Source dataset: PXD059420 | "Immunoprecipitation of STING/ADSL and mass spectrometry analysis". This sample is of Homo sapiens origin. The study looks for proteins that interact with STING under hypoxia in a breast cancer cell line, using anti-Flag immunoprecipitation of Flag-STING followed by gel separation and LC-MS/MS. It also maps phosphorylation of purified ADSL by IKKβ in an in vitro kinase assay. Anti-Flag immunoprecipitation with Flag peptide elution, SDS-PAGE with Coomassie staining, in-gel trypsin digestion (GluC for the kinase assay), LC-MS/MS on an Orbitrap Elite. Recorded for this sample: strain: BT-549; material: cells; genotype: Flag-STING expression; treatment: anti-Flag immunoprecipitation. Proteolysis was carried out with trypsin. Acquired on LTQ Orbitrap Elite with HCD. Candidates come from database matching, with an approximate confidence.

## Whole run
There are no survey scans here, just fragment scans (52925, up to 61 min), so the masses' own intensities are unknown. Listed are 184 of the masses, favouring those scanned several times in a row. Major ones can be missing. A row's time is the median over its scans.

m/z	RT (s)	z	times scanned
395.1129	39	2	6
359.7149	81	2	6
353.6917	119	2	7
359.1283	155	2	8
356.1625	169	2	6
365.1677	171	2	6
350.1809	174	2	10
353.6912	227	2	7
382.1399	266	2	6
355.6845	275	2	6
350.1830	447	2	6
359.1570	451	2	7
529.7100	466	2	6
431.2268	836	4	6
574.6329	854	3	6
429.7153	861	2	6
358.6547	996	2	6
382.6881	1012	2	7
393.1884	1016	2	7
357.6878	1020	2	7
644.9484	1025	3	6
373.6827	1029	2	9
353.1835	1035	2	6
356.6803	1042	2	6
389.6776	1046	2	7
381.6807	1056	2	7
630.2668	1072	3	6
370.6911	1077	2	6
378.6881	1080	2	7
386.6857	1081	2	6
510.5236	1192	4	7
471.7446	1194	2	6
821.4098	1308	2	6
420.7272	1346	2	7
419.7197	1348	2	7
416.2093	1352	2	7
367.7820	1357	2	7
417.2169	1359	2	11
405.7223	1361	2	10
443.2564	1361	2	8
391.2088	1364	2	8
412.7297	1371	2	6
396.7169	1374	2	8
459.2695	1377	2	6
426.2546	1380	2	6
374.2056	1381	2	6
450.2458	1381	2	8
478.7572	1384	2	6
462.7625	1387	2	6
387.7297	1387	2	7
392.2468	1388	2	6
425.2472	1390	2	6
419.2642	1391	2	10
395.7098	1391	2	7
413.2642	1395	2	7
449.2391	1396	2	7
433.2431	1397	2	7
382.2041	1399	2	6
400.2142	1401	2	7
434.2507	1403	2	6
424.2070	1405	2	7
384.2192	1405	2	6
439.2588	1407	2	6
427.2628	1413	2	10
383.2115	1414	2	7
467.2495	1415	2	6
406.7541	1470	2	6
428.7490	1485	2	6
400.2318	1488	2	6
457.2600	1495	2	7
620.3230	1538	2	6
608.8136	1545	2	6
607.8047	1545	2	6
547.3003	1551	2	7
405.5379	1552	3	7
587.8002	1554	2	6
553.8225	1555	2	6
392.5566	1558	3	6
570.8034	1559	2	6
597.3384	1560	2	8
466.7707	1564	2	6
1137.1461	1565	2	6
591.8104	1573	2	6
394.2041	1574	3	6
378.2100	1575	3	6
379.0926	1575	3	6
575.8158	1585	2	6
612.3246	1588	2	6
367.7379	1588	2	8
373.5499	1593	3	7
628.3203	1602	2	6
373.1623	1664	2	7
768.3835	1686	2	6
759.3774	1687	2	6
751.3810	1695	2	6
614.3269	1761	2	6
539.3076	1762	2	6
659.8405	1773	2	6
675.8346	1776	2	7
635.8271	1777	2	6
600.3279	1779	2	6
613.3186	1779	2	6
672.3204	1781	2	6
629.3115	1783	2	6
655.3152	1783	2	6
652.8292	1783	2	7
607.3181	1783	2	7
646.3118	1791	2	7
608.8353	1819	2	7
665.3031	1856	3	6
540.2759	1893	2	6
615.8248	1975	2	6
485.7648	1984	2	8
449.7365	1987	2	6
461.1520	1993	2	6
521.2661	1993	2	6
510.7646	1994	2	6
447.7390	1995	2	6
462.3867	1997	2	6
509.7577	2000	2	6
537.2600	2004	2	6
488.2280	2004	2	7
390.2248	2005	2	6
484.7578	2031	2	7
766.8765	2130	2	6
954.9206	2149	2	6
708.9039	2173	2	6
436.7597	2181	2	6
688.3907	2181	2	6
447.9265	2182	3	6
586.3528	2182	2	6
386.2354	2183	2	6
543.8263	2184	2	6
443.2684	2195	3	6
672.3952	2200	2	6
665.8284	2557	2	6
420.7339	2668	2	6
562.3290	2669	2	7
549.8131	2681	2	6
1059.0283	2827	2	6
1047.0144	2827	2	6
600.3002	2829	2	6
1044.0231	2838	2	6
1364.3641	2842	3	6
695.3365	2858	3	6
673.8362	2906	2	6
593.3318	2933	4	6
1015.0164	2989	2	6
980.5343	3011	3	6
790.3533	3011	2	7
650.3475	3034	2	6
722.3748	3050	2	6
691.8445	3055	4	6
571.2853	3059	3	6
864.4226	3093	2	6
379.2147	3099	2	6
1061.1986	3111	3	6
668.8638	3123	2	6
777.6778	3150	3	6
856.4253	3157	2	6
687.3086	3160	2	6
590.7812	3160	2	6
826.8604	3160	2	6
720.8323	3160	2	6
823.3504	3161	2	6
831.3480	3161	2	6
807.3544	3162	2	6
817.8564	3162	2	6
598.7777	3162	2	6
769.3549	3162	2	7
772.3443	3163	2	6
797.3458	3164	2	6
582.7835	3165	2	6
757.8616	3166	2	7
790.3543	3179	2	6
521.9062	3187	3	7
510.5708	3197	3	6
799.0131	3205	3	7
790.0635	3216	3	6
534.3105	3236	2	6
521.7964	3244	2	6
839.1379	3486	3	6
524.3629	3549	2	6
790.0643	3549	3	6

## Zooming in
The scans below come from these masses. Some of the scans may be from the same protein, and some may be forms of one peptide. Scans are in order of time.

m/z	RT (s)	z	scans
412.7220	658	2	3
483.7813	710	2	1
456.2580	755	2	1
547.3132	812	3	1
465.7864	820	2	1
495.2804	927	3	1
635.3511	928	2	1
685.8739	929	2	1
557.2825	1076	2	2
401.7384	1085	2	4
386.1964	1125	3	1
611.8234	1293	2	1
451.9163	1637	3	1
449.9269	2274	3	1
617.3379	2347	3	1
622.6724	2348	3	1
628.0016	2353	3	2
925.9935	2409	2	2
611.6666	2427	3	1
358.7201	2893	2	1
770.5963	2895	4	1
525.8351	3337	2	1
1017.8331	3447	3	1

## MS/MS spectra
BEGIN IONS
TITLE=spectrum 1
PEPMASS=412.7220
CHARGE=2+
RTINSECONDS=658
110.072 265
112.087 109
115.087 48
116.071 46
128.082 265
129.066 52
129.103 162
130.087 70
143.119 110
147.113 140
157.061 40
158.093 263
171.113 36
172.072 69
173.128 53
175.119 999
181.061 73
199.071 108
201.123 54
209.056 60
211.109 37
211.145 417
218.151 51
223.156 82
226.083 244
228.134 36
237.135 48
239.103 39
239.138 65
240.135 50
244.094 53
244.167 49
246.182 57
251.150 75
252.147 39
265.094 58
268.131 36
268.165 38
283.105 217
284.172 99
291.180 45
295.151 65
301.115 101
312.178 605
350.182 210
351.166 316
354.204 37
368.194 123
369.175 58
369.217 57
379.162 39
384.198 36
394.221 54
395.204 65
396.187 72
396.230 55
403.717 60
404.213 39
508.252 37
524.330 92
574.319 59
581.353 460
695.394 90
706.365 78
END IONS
Proposed sequence: ENGIVHR
ID confidence: strong, 95%
Source protein: Inhibitor of nuclear factor kappa-B kinase subunit epsilon (IKBKE, Q14164) (or a close relative)
Fragment matches:
* 110.07 = imm. H
* 112.09 = imm. R-NH3
* 143.12 = int GI-CO
* 158.09 = y1-NH3+
* 171.11 = int GI
* 172.07 = int NG
* 175.12 = y1+
* 226.08 = b2-H2O+
* 237.14 = int VH
* 244.09 = b2+
* 283.11 = b3-H2O+
* 291.18 = y5++
* 295.15 = y2-NH3+
* 301.12 = b3+
* 312.18 = y2+
* 394.22 = y3-NH3+
* 396.19 = b4-H2O+
* 403.72 = precursor-H2O++
* 404.21 = precursor-NH3++
* 524.33 = y4+
* 581.35 = y5+
* 695.39 = y6+

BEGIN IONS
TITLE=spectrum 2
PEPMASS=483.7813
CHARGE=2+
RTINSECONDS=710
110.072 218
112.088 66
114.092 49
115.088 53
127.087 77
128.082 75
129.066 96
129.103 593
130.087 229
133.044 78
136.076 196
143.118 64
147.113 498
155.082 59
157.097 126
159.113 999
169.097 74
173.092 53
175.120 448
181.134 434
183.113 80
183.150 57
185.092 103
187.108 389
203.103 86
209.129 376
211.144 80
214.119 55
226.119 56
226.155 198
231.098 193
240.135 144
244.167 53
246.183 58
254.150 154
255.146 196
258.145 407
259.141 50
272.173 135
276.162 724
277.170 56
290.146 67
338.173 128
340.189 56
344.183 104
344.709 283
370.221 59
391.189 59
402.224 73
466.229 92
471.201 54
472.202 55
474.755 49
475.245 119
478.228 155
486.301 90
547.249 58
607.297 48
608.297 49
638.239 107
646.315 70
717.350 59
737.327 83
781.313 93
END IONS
Proposed sequence: LNHQNIVK as its M+1 isotope
ID confidence: weak, 40%
Source protein: Inhibitor of nuclear factor kappa-B kinase subunit epsilon (IKBKE, Q14164), if the peptide is right
Fragment matches:
* 110.07 = imm. H
* 129.10 = y1-H2O+
* 130.09 = y1-NH3+
* 147.11 = y1+
* 246.18 = y2+
* 475.25 = b4-H2O+
* 607.30 = b5+
* 608.30 = b5+ M+1

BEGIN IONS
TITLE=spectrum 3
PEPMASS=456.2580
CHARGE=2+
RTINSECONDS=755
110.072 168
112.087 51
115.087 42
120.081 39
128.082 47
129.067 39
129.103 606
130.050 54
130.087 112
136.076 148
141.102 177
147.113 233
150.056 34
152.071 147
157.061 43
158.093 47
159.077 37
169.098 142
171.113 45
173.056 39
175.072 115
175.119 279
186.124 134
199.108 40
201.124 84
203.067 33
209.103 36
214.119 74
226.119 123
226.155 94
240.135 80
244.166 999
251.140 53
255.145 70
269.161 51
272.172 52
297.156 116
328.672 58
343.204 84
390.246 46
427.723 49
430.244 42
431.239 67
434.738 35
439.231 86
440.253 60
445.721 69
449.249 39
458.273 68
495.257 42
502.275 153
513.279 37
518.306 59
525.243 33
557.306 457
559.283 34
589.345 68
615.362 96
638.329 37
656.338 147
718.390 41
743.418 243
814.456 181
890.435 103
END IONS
Proposed sequence: PAGAIAGAQR
ID confidence: very strong, 99%
Source protein: Inhibitor of nuclear factor kappa-B kinase subunit epsilon (IKBKE, Q14164)
Fragment matches:
* 112.09 = imm. R-NH3
* 141.10 = a2+
* 158.09 = y1-NH3+
* 169.10 = b2+
* 175.12 = y1+
* 226.12 = b3+
* 269.16 = a4+
* 297.16 = b4+
* 431.24 = y4+
* 502.28 = y5+
* 615.36 = y6+
* 743.42 = y8+
* 814.46 = y9+

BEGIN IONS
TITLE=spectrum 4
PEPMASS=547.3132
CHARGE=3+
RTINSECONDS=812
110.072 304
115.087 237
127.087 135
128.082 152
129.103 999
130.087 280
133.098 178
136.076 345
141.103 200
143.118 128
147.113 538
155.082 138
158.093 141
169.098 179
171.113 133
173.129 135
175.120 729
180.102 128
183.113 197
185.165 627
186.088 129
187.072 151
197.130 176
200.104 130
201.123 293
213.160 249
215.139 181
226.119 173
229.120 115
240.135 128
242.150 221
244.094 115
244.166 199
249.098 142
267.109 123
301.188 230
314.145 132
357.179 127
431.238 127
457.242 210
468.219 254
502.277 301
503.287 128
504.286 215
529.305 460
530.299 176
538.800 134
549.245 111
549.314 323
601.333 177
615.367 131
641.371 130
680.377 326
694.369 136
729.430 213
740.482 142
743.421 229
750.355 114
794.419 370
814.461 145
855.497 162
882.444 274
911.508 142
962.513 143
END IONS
Against scan 3, the neutral mass is about 728.42 Da heavier. The peaks in common include scan 3's y1+, y4+, y5+, y6+, y8+ and y9+.
Proposed sequence: RITTEKPAGAIAGAQR
ID confidence: very strong, 99%
Source protein: Inhibitor of nuclear factor kappa-B kinase subunit epsilon (IKBKE, Q14164)
Fragment matches:
* 127.09 = b2-NH3++
* 158.09 = y1-NH3+
* 175.12 = y1+
* 431.24 = y4+
* 502.28 = y5+
* 504.29 = b10-H2O++
* 601.33 = b5+
* 615.37 = y6+
* 729.43 = b6+
* 743.42 = y8+
* 814.46 = y9+
* 911.51 = y10+

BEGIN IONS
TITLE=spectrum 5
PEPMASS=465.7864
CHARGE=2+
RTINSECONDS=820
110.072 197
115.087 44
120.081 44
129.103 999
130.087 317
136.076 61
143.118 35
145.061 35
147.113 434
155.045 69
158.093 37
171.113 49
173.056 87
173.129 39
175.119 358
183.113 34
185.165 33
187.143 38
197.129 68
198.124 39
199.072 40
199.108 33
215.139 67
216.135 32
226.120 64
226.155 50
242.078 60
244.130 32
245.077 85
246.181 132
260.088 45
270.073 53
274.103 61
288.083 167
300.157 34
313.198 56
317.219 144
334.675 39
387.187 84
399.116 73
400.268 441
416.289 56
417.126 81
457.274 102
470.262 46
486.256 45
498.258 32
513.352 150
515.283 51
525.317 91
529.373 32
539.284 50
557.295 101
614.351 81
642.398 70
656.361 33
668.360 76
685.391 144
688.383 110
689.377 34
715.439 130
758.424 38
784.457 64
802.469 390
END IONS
Proposed sequence: KSGELVAVK
ID confidence: very strong, 99%
Source protein: Inhibitor of nuclear factor kappa-B kinase subunit epsilon (IKBKE, Q14164)
Fragment matches:
* 129.10 = y1-H2O+
* 130.09 = y1-NH3+
* 147.11 = y1+
* 198.12 = b2-H2O+
* 199.11 = b2-NH3+
* 216.14 = b2+
* 246.18 = y2+
* 274.10 = int SGE
* 300.16 = int GEL
* 317.22 = y3+
* 387.19 = int SGEL
* 416.29 = y4+
* 457.27 = precursor-NH3++
* 498.26 = b5-NH3+
* 515.28 = b5+
* 529.37 = y5+
* 614.35 = b6+
* 668.36 = b7-NH3+
* 685.39 = b7+
* 715.44 = y7+
* 784.46 = b8+
* 802.47 = y8+

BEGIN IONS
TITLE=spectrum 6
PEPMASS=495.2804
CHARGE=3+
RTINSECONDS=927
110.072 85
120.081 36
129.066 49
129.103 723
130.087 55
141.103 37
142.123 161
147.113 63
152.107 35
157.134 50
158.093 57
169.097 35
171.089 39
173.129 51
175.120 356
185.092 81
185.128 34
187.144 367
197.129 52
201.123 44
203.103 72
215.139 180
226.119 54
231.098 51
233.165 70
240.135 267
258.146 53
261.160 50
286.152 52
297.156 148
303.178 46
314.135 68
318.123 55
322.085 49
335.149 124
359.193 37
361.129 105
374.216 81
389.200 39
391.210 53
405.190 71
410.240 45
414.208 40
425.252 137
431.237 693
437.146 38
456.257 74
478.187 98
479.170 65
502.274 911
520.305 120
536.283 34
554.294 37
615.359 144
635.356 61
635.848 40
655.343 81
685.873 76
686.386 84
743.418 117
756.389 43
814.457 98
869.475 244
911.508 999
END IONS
Against scan 4, the neutral mass is about 156.10 Da lighter. Recurring here: that scan's y1+, y4+, y5+, y6+, y8+, y9+ and y10+.
Proposed sequence: ITTEKPAGAIAGAQR
ID confidence: very strong, 99%
Source protein: Inhibitor of nuclear factor kappa-B kinase subunit epsilon (IKBKE, Q14164)
Fragment matches:
* 129.07 = int AG
* 141.10 = int PA-CO
* 157.13 = int AI-CO
* 158.09 = y1-NH3+
* 169.10 = int PA
* 175.12 = y1+
* 185.09 = int TT-H2O
* 185.13 = int AI
* 187.14 = a2+
* 197.13 = b2-H2O+
* 203.10 = int TT
* 215.14 = b2+
* 226.12 = int PAG
* 231.10 = int TE
* 240.14 = int EK-H2O
* 258.15 = int EK
* 286.15 = y2-NH3+
* 297.16 = int PAGA
* 303.18 = y2+
* 359.19 = int TEK
* 374.22 = y3+
* 391.21 = b8-NH3++
* 410.24 = int PAGAI
* 414.21 = y4-NH3+
* 431.24 = y4+
* 456.26 = y10++
* 502.27 = y5+
* 520.31 = y11++
* 615.36 = y6+
* 635.36 = y13++
* 685.87 = y14++
* 743.42 = y8+
* 814.46 = y9+
* 869.48 = b9+
* 911.51 = y10+

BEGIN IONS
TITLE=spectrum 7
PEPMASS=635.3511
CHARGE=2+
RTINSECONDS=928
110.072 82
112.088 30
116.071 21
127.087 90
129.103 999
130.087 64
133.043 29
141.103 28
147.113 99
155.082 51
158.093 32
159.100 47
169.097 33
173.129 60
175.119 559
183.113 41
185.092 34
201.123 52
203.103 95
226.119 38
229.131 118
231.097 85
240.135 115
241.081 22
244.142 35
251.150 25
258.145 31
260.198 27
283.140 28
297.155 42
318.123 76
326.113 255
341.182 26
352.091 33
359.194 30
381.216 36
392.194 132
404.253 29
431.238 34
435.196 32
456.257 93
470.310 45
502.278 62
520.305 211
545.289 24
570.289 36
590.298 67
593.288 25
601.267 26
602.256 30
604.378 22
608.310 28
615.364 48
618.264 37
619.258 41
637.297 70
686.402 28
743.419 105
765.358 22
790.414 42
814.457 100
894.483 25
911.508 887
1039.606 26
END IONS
Relative to scan 6, the neutral mass is about 214.13 Da lighter. Shared peaks include scan 6's y4+, y5+, y6+, y8+, y9+, y10+, y10++ and y11++.
Proposed sequence: TEKPAGAIAGAQR
ID confidence: very strong, 99%
Source protein: Inhibitor of nuclear factor kappa-B kinase subunit epsilon (IKBKE, Q14164)
Fragment matches:
* 112.09 = imm. R-NH3
* 141.10 = int PA-CO
* 158.09 = y1-NH3+
* 169.10 = int PA
* 175.12 = y1+
* 203.10 = a2+
* 226.12 = int PAG
* 231.10 = b2+
* 240.14 = int EK-H2O
* 258.15 = int EK
* 297.16 = int PAGA
* 341.18 = b3-H2O+
* 359.19 = b3+
* 431.24 = y4+
* 456.26 = y10++
* 502.28 = y5+
* 520.31 = y11++
* 615.36 = y6+
* 686.40 = y7+
* 743.42 = y8+
* 814.46 = y9+
* 894.48 = y10-NH3+
* 911.51 = y10+
* 1039.61 = y11+

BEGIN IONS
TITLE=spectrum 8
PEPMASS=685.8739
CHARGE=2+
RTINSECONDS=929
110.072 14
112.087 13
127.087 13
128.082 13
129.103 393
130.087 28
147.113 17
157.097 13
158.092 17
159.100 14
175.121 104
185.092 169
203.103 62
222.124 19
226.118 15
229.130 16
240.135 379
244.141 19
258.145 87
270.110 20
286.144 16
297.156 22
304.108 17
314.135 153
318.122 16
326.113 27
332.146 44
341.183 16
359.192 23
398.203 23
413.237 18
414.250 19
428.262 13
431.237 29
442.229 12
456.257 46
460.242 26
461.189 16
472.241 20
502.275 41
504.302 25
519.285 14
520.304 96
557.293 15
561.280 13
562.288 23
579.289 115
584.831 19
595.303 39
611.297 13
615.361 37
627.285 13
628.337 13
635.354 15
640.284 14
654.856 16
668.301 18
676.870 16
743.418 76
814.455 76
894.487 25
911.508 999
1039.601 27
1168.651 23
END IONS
Compared with scan 7, the neutral mass is about 101.05 Da heavier. Shared peaks include scan 7's y5+, y6+, y8+, y9+, y10+, y10++, y11+ and y11++. Moved by the same mass: that scan's b2+ to 332.15 (b3+ here), b3+ to 460.24 (b4+ here).
Proposed sequence: TTEKPAGAIAGAQR
ID confidence: very strong, 99%
Source protein: Inhibitor of nuclear factor kappa-B kinase subunit epsilon (IKBKE, Q14164)
Fragment matches:
* 112.09 = imm. R-NH3
* 158.09 = y1-NH3+
* 175.12 = y1+
* 185.09 = b2-H2O+
* 203.10 = b2+
* 226.12 = int PAG
* 240.14 = int EK-H2O
* 258.15 = int EK
* 297.16 = int PAGA
* 314.14 = b3-H2O+
* 332.15 = b3+
* 341.18 = int TEK-H2O
* 359.19 = int TEK
* 431.24 = y4+
* 442.23 = b4-H2O+
* 456.26 = y10++
* 460.24 = b4+
* 502.28 = y5+
* 520.30 = y11++
* 557.29 = b5+
* 584.83 = y12++
* 615.36 = y6+
* 628.34 = b6+
* 635.35 = y13++
* 676.87 = precursor-H2O++
* 743.42 = y8+
* 814.46 = y9+
* 894.49 = y10-NH3+
* 911.51 = y10+
* 1039.60 = y11+
* 1168.65 = y12+

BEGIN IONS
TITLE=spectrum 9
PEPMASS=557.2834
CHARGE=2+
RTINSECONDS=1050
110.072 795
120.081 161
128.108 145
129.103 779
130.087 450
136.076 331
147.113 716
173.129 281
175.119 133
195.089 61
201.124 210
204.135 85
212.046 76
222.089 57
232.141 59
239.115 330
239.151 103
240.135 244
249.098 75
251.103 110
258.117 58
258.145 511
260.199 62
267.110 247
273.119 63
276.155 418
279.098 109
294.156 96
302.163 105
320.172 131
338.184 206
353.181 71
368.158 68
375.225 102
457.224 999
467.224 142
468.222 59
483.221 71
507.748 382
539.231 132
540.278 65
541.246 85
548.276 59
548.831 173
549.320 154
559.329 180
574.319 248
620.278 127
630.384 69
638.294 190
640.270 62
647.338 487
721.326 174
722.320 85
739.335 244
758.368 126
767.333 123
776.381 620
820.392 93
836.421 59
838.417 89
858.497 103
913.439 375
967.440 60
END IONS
Proposed sequence: VTHEGNTVEK
ID confidence: very strong, 99%
Fragment matches:
* 110.07 = imm. H
* 129.10 = y1-H2O+
* 130.09 = y1-NH3+
* 147.11 = y1+
* 173.13 = a2+
* 201.12 = b2+
* 239.12 = int TH
* 249.10 = int HE-H2O
* 258.15 = y2-H2O+
* 267.11 = int HE
* 273.12 = int GNT
* 276.16 = y2+
* 320.17 = b3-H2O+
* 338.18 = b3+
* 368.16 = int THE
* 375.23 = y3+
* 457.22 = y8++
* 467.22 = b4+
* 507.75 = y9++
* 548.28 = precursor-H2O++
* 620.28 = b6-H2O+
* 638.29 = b6+
* 647.34 = y6+
* 721.33 = b7-H2O+
* 739.34 = b7+
* 758.37 = y7-H2O+
* 776.38 = y7+
* 820.39 = b8-H2O+
* 913.44 = y8+

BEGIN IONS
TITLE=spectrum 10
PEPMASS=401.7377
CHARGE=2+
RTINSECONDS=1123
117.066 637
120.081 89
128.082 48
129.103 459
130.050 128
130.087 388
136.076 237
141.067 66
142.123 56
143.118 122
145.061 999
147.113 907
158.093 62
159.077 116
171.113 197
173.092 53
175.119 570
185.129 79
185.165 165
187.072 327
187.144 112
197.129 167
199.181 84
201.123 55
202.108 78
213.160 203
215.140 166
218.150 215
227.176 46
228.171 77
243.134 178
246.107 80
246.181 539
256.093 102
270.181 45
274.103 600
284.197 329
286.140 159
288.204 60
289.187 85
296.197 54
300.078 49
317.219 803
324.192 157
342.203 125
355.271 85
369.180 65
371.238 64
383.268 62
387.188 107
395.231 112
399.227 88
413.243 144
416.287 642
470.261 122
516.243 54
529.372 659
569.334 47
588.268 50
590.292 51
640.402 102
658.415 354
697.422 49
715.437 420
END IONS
Compared with scan 5, this peptide measures about 128.10 Da lighter. Recurring here: scan 5's y1+, y2+, y3+, y4+, y5+ and y7+. Moved by the same mass: that scan's b5+ to 387.19 (b4+ here).
Proposed sequence: SGELVAVK
ID confidence: very strong, 99%
Source protein: Inhibitor of nuclear factor kappa-B kinase subunit epsilon (IKBKE, Q14164)
Fragment matches:
* 117.07 = a2+
* 129.10 = y1-H2O+
* 130.09 = y1-NH3+
* 143.12 = int VA-CO
* 145.06 = b2+
* 147.11 = y1+
* 159.08 = int GE-CO
* 171.11 = int VA
* 185.17 = int LV-CO
* 187.07 = int GE
* 213.16 = int LV
* 215.14 = int EL-CO
* 228.17 = y2-H2O+
* 243.13 = int EL
* 246.11 = a3+
* 246.18 = y2+
* 256.09 = b3-H2O+
* 270.18 = int VAV
* 274.10 = b3+
* 284.20 = int LVA
* 317.22 = y3+
* 324.19 = int ELV-H2O
* 342.20 = int ELV
* 369.18 = b4-H2O+
* 383.27 = int LVAV
* 387.19 = b4+
* 399.23 = int GELV
* 413.24 = int ELVA
* 416.29 = y4+
* 529.37 = y5+
* 640.40 = y6-H2O+
* 658.42 = y6+
* 697.42 = y7-H2O+
* 715.44 = y7+

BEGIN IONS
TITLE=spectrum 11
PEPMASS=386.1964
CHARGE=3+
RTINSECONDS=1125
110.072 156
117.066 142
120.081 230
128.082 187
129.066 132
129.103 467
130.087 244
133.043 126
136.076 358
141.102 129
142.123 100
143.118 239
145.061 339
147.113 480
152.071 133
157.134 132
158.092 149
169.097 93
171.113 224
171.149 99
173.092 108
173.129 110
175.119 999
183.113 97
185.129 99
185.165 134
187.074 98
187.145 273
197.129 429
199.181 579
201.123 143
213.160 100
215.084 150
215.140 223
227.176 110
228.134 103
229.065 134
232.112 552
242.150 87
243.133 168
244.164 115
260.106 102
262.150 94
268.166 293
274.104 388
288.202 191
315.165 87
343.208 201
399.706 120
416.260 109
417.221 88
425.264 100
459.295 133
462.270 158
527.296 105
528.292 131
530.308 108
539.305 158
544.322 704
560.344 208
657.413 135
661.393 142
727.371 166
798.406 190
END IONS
Proposed sequence: C[+57.0215]VVAGMNHLR
ID confidence: very strong, 99%
Source protein: Inhibitor of nuclear factor kappa-B kinase subunit epsilon (IKBKE, Q14164)
Fragment matches:
* 110.07 = imm. H
* 133.04 = a1+
* 158.09 = y1-NH3+
* 175.12 = y1+
* 228.13 = int VAG
* 232.11 = a2+
* 260.11 = b2+
* 288.20 = y2+
* 399.71 = y7++
* 425.26 = y3+
* 539.31 = y4+
* 727.37 = y6+
* 798.41 = y7+

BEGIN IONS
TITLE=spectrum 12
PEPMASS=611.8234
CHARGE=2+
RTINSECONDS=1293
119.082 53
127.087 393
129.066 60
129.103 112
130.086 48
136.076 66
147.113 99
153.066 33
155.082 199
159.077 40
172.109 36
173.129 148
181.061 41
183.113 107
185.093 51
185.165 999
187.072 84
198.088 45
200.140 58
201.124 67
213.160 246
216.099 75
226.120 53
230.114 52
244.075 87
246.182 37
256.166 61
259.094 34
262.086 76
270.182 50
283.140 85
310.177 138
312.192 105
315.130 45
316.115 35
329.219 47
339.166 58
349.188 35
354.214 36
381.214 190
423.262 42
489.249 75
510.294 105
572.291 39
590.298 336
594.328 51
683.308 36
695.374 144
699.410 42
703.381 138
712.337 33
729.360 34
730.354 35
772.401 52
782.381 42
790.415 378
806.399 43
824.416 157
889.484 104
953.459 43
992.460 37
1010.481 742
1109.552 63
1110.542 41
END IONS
Proposed sequence: LVGEEGQSIYK
ID confidence: very strong, 99%
Source protein: Inhibitor of nuclear factor kappa-B kinase subunit epsilon (IKBKE, Q14164)
Fragment matches:
* 129.10 = y1-H2O+
* 130.09 = y1-NH3+
* 136.08 = imm. Y
* 147.11 = y1+
* 159.08 = int GE-CO
* 173.13 = int SI-CO
* 183.11 = int SI-H2O
* 185.17 = a2+
* 187.07 = int GE
* 198.09 = int QS-H2O
* 201.12 = int SI
* 213.16 = b2+
* 216.10 = int QS
* 259.09 = int EE
* 270.18 = b3+
* 310.18 = y2+
* 315.13 = int EGQ
* 316.12 = int GEE
* 381.21 = b4-H2O+
* 423.26 = y3+
* 510.29 = y4+
* 695.37 = y6+
* 806.40 = y7-H2O+
* 824.42 = y7+
* 953.46 = y8+
* 1010.48 = y9+
* 1109.55 = y10+

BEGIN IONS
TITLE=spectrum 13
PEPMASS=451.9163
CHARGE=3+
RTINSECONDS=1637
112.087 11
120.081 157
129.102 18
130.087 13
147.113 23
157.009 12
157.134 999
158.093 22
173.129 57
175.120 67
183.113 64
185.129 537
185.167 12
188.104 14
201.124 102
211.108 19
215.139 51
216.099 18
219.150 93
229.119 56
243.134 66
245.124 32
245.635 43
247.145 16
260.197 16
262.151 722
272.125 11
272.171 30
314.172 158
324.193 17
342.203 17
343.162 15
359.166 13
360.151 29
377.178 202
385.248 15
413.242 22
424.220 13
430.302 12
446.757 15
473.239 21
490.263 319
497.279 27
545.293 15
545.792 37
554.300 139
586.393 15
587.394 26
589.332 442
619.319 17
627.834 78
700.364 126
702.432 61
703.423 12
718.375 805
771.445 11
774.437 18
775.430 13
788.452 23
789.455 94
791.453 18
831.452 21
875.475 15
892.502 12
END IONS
Proposed sequence: VFNTTSYLRPR
ID confidence: strong, 90%
Source protein: Inhibitor of nuclear factor kappa-B kinase subunit epsilon (IKBKE, Q14164)
Fragment matches:
* 112.09 = imm. R-NH3
* 120.08 = imm. F
* 158.09 = y1-NH3+
* 175.12 = y1+
* 219.15 = a2+
* 247.15 = b2+
* 272.17 = y2+
* 446.76 = y7++
* 497.28 = y8++
* 545.29 = y9-H2O++
* 545.79 = y9-NH3++
* 554.30 = y9++
* 619.32 = y10-NH3++
* 627.83 = y10++
* 791.45 = y6+
* 875.48 = y7-NH3+
* 892.50 = y7+

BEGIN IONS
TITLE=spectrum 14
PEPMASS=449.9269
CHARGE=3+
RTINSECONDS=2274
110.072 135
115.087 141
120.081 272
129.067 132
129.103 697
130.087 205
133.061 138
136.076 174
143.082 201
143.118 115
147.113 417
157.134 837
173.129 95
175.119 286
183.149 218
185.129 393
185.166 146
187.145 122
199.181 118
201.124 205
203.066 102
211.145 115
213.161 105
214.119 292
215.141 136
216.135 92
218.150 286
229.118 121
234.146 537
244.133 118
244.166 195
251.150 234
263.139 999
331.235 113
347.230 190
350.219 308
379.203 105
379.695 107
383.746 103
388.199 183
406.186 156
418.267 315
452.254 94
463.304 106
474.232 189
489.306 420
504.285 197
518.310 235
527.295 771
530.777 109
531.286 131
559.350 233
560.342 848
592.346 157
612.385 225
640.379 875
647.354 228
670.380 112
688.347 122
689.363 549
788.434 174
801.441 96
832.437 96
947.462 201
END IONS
Proposed sequence: KDFLAGGVAAAISK
ID confidence: very strong, 99%
Source protein: ADP/ATP translocase 2 (SLC25A5, P05141)
Fragment matches:
* 120.08 = imm. F
* 129.10 = y1-H2O+
* 130.09 = y1-NH3+
* 147.11 = y1+
* 201.12 = y4-NH3++
* 214.12 = int GGV
* 216.14 = a2+
* 234.15 = y2+
* 244.13 = b2+
* 347.23 = y3+
* 418.27 = y4+
* 489.31 = y5+
* 504.29 = b4+
* 560.34 = y6+
* 689.36 = b7+
* 788.43 = b8+

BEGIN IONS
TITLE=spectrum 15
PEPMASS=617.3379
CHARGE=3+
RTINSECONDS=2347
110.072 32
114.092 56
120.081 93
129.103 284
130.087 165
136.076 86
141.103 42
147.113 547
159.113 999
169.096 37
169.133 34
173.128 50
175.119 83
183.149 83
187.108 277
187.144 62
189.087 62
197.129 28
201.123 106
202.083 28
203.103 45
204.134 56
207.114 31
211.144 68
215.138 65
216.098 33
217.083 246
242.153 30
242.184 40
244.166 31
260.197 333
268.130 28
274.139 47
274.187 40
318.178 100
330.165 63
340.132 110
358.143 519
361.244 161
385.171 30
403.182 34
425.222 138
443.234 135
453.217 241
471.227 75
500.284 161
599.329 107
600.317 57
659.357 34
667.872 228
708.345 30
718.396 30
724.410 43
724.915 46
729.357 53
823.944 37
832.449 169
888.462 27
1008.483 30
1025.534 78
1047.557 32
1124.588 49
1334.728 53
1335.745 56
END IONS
Proposed sequence: SVSELPIVHRDWLNGK
ID confidence: very strong, 99%
Fragment matches:
* 110.07 = imm. H
* 129.10 = y1-H2O+
* 130.09 = y1-NH3+
* 147.11 = y1+
* 159.11 = a2+
* 169.10 = b2-H2O+
* 183.15 = int LP-CO
* 187.11 = b2+
* 189.09 = int SE-CO
* 204.13 = y2+
* 211.14 = int LP
* 217.08 = int SE
* 274.14 = b3+
* 318.18 = y3+
* 330.17 = int SEL
* 385.17 = b4-H2O+
* 403.18 = b4+
* 600.32 = y5-NH3+
* 659.36 = y11-NH3++
* 667.87 = y11++
* 718.40 = int PIVHRD
* 724.41 = y12++
* 724.92 = y12++ M+1
* 823.94 = b14++
* 832.45 = y14++
* 888.46 = y7+
* 1025.53 = y8+
* 1124.59 = y9+
* 1334.73 = y11+

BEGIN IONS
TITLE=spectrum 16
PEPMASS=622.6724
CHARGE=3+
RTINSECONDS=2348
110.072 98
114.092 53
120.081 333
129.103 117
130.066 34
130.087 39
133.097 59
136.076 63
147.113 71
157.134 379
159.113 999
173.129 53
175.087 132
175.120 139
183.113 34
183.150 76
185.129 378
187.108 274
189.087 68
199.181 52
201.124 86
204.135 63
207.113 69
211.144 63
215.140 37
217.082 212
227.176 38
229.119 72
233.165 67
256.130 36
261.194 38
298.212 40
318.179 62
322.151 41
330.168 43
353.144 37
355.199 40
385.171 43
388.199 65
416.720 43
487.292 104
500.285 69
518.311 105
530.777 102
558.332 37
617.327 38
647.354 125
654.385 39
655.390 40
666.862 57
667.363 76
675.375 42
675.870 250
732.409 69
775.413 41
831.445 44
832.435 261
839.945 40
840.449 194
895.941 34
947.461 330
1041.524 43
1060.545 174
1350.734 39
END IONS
Relative to scan 15, this peptide measures about 16.00 Da heavier. Shared peaks include that scan's b2+, y1+, y2+ and y3+. Moved by the same mass, divided by the ion's charge: that scan's y8+ to 1041.52, y11+ to 1350.73, y11++ to 675.87, y12++ to 732.41, y14++ to 840.45.
Proposed sequence: SVSELPIVHRDW[+15.9949]LNGK
ID confidence: weak, 55%
Runners-up: SVSELPIVH[+15.9949]RDWLNGK, very weak, 15%
These differ only in where the modification sits.
Fragment matches (first sequence):
* 110.07 = imm. H
* 129.10 = y1-H2O+
* 130.09 = y1-NH3+
* 147.11 = y1+
* 159.11 = a2+
* 187.11 = b2+
* 204.14 = y2+
* 256.13 = b3-H2O+
* 318.18 = y3+
* 330.17 = int SEL
* 385.17 = b4-H2O+
* 617.33 = b11++
* 666.86 = y11-H2O++
* 667.36 = y11-NH3++
* 675.87 = y11++
* 732.41 = y12++
* 831.45 = y14-H2O++
* 840.45 = y14++
* 1041.52 = y8+
* 1350.73 = y11+

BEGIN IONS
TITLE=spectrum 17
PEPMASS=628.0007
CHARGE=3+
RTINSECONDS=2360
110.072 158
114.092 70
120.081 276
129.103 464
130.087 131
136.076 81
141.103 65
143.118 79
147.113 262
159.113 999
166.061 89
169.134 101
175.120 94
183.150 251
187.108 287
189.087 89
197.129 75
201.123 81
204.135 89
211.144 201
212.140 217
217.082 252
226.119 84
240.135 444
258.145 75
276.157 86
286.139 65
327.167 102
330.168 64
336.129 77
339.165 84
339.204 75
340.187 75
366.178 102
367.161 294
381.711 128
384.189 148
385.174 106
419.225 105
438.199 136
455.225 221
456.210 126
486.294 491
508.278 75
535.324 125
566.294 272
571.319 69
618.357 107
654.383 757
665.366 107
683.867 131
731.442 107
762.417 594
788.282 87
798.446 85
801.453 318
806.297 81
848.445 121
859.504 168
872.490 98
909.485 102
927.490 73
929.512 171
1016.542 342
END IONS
Proposed sequence: SVSELPIVHRDW[+31.9898]LNGK
ID confidence: very weak, 35%
Fragment matches:
* 110.07 = imm. H
* 129.10 = y1-H2O+
* 130.09 = y1-NH3+
* 147.11 = y1+
* 159.11 = a2+
* 187.11 = b2+
* 204.14 = y2+
* 385.17 = b4-H2O+
* 683.87 = y11++
* 848.45 = y14++

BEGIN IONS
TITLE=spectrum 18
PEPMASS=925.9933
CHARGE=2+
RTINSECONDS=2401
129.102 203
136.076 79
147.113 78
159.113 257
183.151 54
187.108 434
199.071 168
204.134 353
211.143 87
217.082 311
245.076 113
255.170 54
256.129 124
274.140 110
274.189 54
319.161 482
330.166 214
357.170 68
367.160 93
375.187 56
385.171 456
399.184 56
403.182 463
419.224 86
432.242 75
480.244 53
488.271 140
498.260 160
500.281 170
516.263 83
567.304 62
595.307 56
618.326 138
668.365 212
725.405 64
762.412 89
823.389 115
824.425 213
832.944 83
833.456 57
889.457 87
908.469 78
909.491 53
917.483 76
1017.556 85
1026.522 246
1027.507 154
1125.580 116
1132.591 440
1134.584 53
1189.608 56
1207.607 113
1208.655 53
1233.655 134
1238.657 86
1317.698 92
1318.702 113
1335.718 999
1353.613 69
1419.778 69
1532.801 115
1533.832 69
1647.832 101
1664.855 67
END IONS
Against scan 15, the neutral mass is about 0.98 Da heavier. Recurring here: scan 15's b2+, b3+, b4+, y1+ and y2+. Shifted by that mass, divided by the ion's charge: scan 15's b14++ to 824.43, y3+ to 319.16, y7+ to 889.46, y8+ to 1026.52, y9+ to 1125.58.
Proposed sequence: SVSELPIVHRDWLN[+0.9840]GK
ID confidence: very strong, 99%
Fragment matches:
* 129.10 = y1-H2O+
* 147.11 = y1+
* 159.11 = a2+
* 183.15 = int LP-CO
* 187.11 = b2+
* 199.07 = int SE-H2O
* 204.13 = y2+
* 211.14 = int LP
* 217.08 = int SE
* 256.13 = b3-H2O+
* 274.14 = b3+
* 319.16 = y3+
* 330.17 = int SEL
* 375.19 = a4+
* 385.17 = b4-H2O+
* 403.18 = b4+
* 432.24 = y4+
* 488.27 = a5+
* 498.26 = b5-H2O+
* 516.26 = b5+
* 595.31 = b6-H2O+
* 618.33 = y5+
* 668.37 = y11++
* 824.43 = b14++
* 832.94 = y14++
* 889.46 = y7+
* 917.48 = precursor-NH3++
* 1026.52 = y8+
* 1125.58 = y9+
* 1233.66 = b11+
* 1238.66 = y10+
* 1317.70 = y11-H2O+
* 1318.70 = y11-NH3+
* 1335.72 = y11+
* 1532.80 = b13+
* 1647.83 = b14+
* 1664.86 = y14+

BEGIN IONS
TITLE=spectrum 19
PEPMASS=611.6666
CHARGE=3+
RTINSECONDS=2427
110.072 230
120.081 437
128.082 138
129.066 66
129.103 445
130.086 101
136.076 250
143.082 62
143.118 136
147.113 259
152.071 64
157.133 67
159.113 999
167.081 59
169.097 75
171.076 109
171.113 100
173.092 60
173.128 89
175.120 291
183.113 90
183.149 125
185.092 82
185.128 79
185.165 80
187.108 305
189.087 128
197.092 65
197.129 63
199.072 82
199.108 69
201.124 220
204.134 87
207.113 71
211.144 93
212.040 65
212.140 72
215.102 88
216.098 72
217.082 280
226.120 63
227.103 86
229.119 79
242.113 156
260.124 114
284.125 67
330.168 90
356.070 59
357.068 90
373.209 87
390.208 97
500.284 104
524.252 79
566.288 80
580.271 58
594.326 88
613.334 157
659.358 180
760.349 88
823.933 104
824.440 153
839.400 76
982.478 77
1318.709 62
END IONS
Proposed sequence: SVSELPIVHRDWLN[-17.0265]GK
ID confidence: weak, 40%
Fragment matches:
* 110.07 = imm. H
* 129.10 = y1-H2O+
* 130.09 = y1-NH3+
* 147.11 = y1+
* 159.11 = a2+
* 169.10 = b2-H2O+
* 187.11 = b2+
* 199.11 = y4-NH3++
* 204.13 = y2+
* 284.13 = y3-NH3+
* 330.17 = int SEL
* 659.36 = y11++
* 823.93 = y14++
* 824.44 = y14++ M+1

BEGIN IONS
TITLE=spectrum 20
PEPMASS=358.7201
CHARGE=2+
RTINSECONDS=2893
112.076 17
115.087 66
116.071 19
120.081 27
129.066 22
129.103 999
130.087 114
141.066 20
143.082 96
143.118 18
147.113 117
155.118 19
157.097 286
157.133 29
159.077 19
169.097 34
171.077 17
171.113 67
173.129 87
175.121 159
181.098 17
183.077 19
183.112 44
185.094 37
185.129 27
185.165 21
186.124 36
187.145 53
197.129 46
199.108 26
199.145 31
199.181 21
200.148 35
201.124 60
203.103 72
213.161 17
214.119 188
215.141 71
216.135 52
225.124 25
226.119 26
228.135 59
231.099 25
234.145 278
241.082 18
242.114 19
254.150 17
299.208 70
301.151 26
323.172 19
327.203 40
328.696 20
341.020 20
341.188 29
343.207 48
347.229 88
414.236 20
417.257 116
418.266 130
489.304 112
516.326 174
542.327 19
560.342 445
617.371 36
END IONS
Relative to scan 14, this peptide measures about 631.33 Da lighter. Shared peaks include that scan's y1+, y2+, y3+, y4+, y5+ and y6+. Shifted by that mass: scan 14's b8+ to 157.10 (b2+ here).
Proposed sequence: GVAAAISK
ID confidence: very strong, 99%
Source protein: ADP/ATP translocase 2 (SLC25A5, P05141)
Fragment matches:
* 115.09 = int AA-CO
* 129.10 = a2+
* 130.09 = y1-NH3+
* 143.08 = int AA
* 143.12 = int VA-CO
* 147.11 = y1+
* 157.10 = b2+
* 157.13 = int AI-CO
* 171.11 = int VA
* 185.13 = int AI
* 201.12 = y4-NH3++
* 214.12 = int AAA
* 216.14 = y2-H2O+
* 228.14 = b3+
* 234.15 = y2+
* 327.20 = int AAAI
* 347.23 = y3+
* 418.27 = y4+
* 489.30 = y5+
* 542.33 = y6-H2O+
* 560.34 = y6+

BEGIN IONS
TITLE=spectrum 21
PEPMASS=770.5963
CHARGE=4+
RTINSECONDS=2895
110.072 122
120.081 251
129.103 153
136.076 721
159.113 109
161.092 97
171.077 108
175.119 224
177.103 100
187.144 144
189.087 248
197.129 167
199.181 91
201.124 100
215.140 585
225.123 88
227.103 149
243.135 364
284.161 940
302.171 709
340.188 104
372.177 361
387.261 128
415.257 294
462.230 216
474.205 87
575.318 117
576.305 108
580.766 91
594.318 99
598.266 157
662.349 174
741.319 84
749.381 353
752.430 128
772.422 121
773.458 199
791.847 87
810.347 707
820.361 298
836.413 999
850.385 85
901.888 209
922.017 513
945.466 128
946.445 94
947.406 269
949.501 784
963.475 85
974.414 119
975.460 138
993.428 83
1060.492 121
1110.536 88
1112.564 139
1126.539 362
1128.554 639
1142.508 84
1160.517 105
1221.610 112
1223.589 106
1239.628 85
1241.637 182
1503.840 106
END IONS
Proposed sequence: ELDDDEKFVSVYGTEEYLHPDMYER
ID confidence: strong, 90%
Source protein: Inhibitor of nuclear factor kappa-B kinase subunit epsilon (IKBKE, Q14164)
Fragment matches:
* 110.07 = imm. H
* 120.08 = imm. F
* 136.08 = imm. Y
* 175.12 = y1+
* 215.14 = a2+
* 225.12 = b2-H2O+
* 243.14 = b2+
* 474.21 = y7++
* 580.77 = b10-H2O++
* 598.27 = y4+
* 741.32 = y11++
* 791.85 = y12++
* 810.35 = y6+
* 820.36 = y13++
* 901.89 = y14++
* 947.41 = y7+
* 974.41 = b8-H2O+
* 1060.49 = y8+
* 1160.52 = b10-H2O+

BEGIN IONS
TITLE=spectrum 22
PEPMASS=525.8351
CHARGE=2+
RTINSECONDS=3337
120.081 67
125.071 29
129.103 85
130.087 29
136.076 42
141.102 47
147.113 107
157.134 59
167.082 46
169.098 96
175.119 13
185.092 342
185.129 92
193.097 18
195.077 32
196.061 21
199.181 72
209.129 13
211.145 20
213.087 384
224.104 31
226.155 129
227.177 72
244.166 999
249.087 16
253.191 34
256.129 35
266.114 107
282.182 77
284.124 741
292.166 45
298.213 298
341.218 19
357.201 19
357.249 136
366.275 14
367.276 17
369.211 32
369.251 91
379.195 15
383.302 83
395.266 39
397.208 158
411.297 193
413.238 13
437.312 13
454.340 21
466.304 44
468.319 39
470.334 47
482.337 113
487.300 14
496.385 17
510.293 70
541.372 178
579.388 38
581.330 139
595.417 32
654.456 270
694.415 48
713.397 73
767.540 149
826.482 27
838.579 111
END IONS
Proposed sequence: [-17.0265]-QKIIDLLPK
ID confidence: very strong, 99%
Source protein: Inhibitor of nuclear factor kappa-B kinase subunit alpha (CHUK, O15111)
Fragment matches:
* 129.10 = y1-H2O+
* 130.09 = y1-NH3+
* 147.11 = y1+
* 226.16 = y2-H2O+
* 244.17 = y2+
* 357.25 = y3+
* 466.30 = b4+
* 470.33 = y4+
* 581.33 = b5+
* 694.42 = b6+

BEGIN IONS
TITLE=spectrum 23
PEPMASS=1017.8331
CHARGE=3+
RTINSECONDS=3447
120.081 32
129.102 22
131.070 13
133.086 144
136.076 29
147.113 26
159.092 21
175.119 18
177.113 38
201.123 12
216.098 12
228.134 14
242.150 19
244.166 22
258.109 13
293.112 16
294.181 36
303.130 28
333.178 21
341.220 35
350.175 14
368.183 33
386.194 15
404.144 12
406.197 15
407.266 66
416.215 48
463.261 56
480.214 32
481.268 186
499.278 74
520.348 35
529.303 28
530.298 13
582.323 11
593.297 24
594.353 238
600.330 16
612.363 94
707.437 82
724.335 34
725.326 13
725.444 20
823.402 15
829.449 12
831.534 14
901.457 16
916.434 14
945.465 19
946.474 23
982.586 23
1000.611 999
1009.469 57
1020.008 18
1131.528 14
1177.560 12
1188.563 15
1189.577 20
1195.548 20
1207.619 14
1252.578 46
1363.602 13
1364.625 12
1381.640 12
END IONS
Proposed sequence: STNLLAAETASLEEQLQGWGEVMLM[+15.9949]ADK
ID confidence: very strong, 98%
Source protein: ADP-ribosylation factor-like protein 6-interacting protein 1 (ARL6IP1, Q15041)
Fragment matches:
* 129.10 = y1-H2O+
* 147.11 = y1+
* 159.09 = imm. W
* 303.13 = b3+
* 333.18 = y3+
* 416.22 = b4+
* 480.21 = y4+
* 529.30 = b5+
* 582.32 = b6-H2O+
* 593.30 = y5+
* 600.33 = b6+
* 724.34 = y6+
* 823.40 = y7+
* 901.46 = b9+
* 945.47 = y9-CH4SO+
* 1009.47 = y9+
* 1188.56 = y11-CH4SO+
* 1189.58 = y11-CH4SO+ M+1
* 1195.55 = y10+
* 1252.58 = y11+
* 1363.60 = y12-NH3+

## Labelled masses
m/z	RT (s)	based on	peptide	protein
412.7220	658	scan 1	ENGIVHR	IKBKE (or a close relative)
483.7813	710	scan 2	LNHQNIVK as its M+1 isotope (only a guess)	IKBKE, if the peptide is right
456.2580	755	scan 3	PAGAIAGAQR	IKBKE
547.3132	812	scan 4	RITTEKPAGAIAGAQR	IKBKE
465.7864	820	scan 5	KSGELVAVK	IKBKE
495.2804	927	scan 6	ITTEKPAGAIAGAQR	IKBKE
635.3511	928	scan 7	TEKPAGAIAGAQR	IKBKE
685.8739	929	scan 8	TTEKPAGAIAGAQR	IKBKE
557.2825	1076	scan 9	VTHEGNTVEK	-
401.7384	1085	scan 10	SGELVAVK	IKBKE
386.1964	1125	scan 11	C[+57.0215]VVAGMNHLR	IKBKE
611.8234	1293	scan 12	LVGEEGQSIYK	IKBKE
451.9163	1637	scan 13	VFNTTSYLRPR	IKBKE
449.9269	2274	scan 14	KDFLAGGVAAAISK	SLC25A5
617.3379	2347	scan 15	SVSELPIVHRDWLNGK	-
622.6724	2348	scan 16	SVSELPIVHRDW[+15.9949]LNGK (uncertain)	-
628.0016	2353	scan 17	SVSELPIVHRDW[+31.9898]LNGK (only a guess)	-
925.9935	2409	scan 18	SVSELPIVHRDWLN[+0.9840]GK	-
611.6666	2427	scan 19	SVSELPIVHRDWLN[-17.0265]GK (only a guess)	-
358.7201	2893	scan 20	GVAAAISK	SLC25A5
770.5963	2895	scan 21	ELDDDEKFVSVYGTEEYLHPDMYER	IKBKE
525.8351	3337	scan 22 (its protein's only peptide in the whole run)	[-17.0265]-QKIIDLLPK	CHUK (rests on one peptide)
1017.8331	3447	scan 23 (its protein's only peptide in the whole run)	STNLLAAETASLEEQLQGWGEVMLM[+15.9949]ADK	ARL6IP1 (rests on one peptide)

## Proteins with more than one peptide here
- Scans 1, 3, 4, 5, 6, 7, 8, 10, 11, 12, 13 and 21: 12 peptides of Inhibitor of nuclear factor kappa-B kinase subunit epsilon (IKBKE, Q14164). These scans cover residues 30-49, 118-134, 144-154, 163-187 and 236-251 of its 716 residues. 1 of the peptides could also come from a close relative. Scan 2 may belong here too.
- Scans 14 and 20: 2 peptides of ADP/ATP translocase 2 (SLC25A5, P05141). These scans cover residues 10-23 of its 298 residues.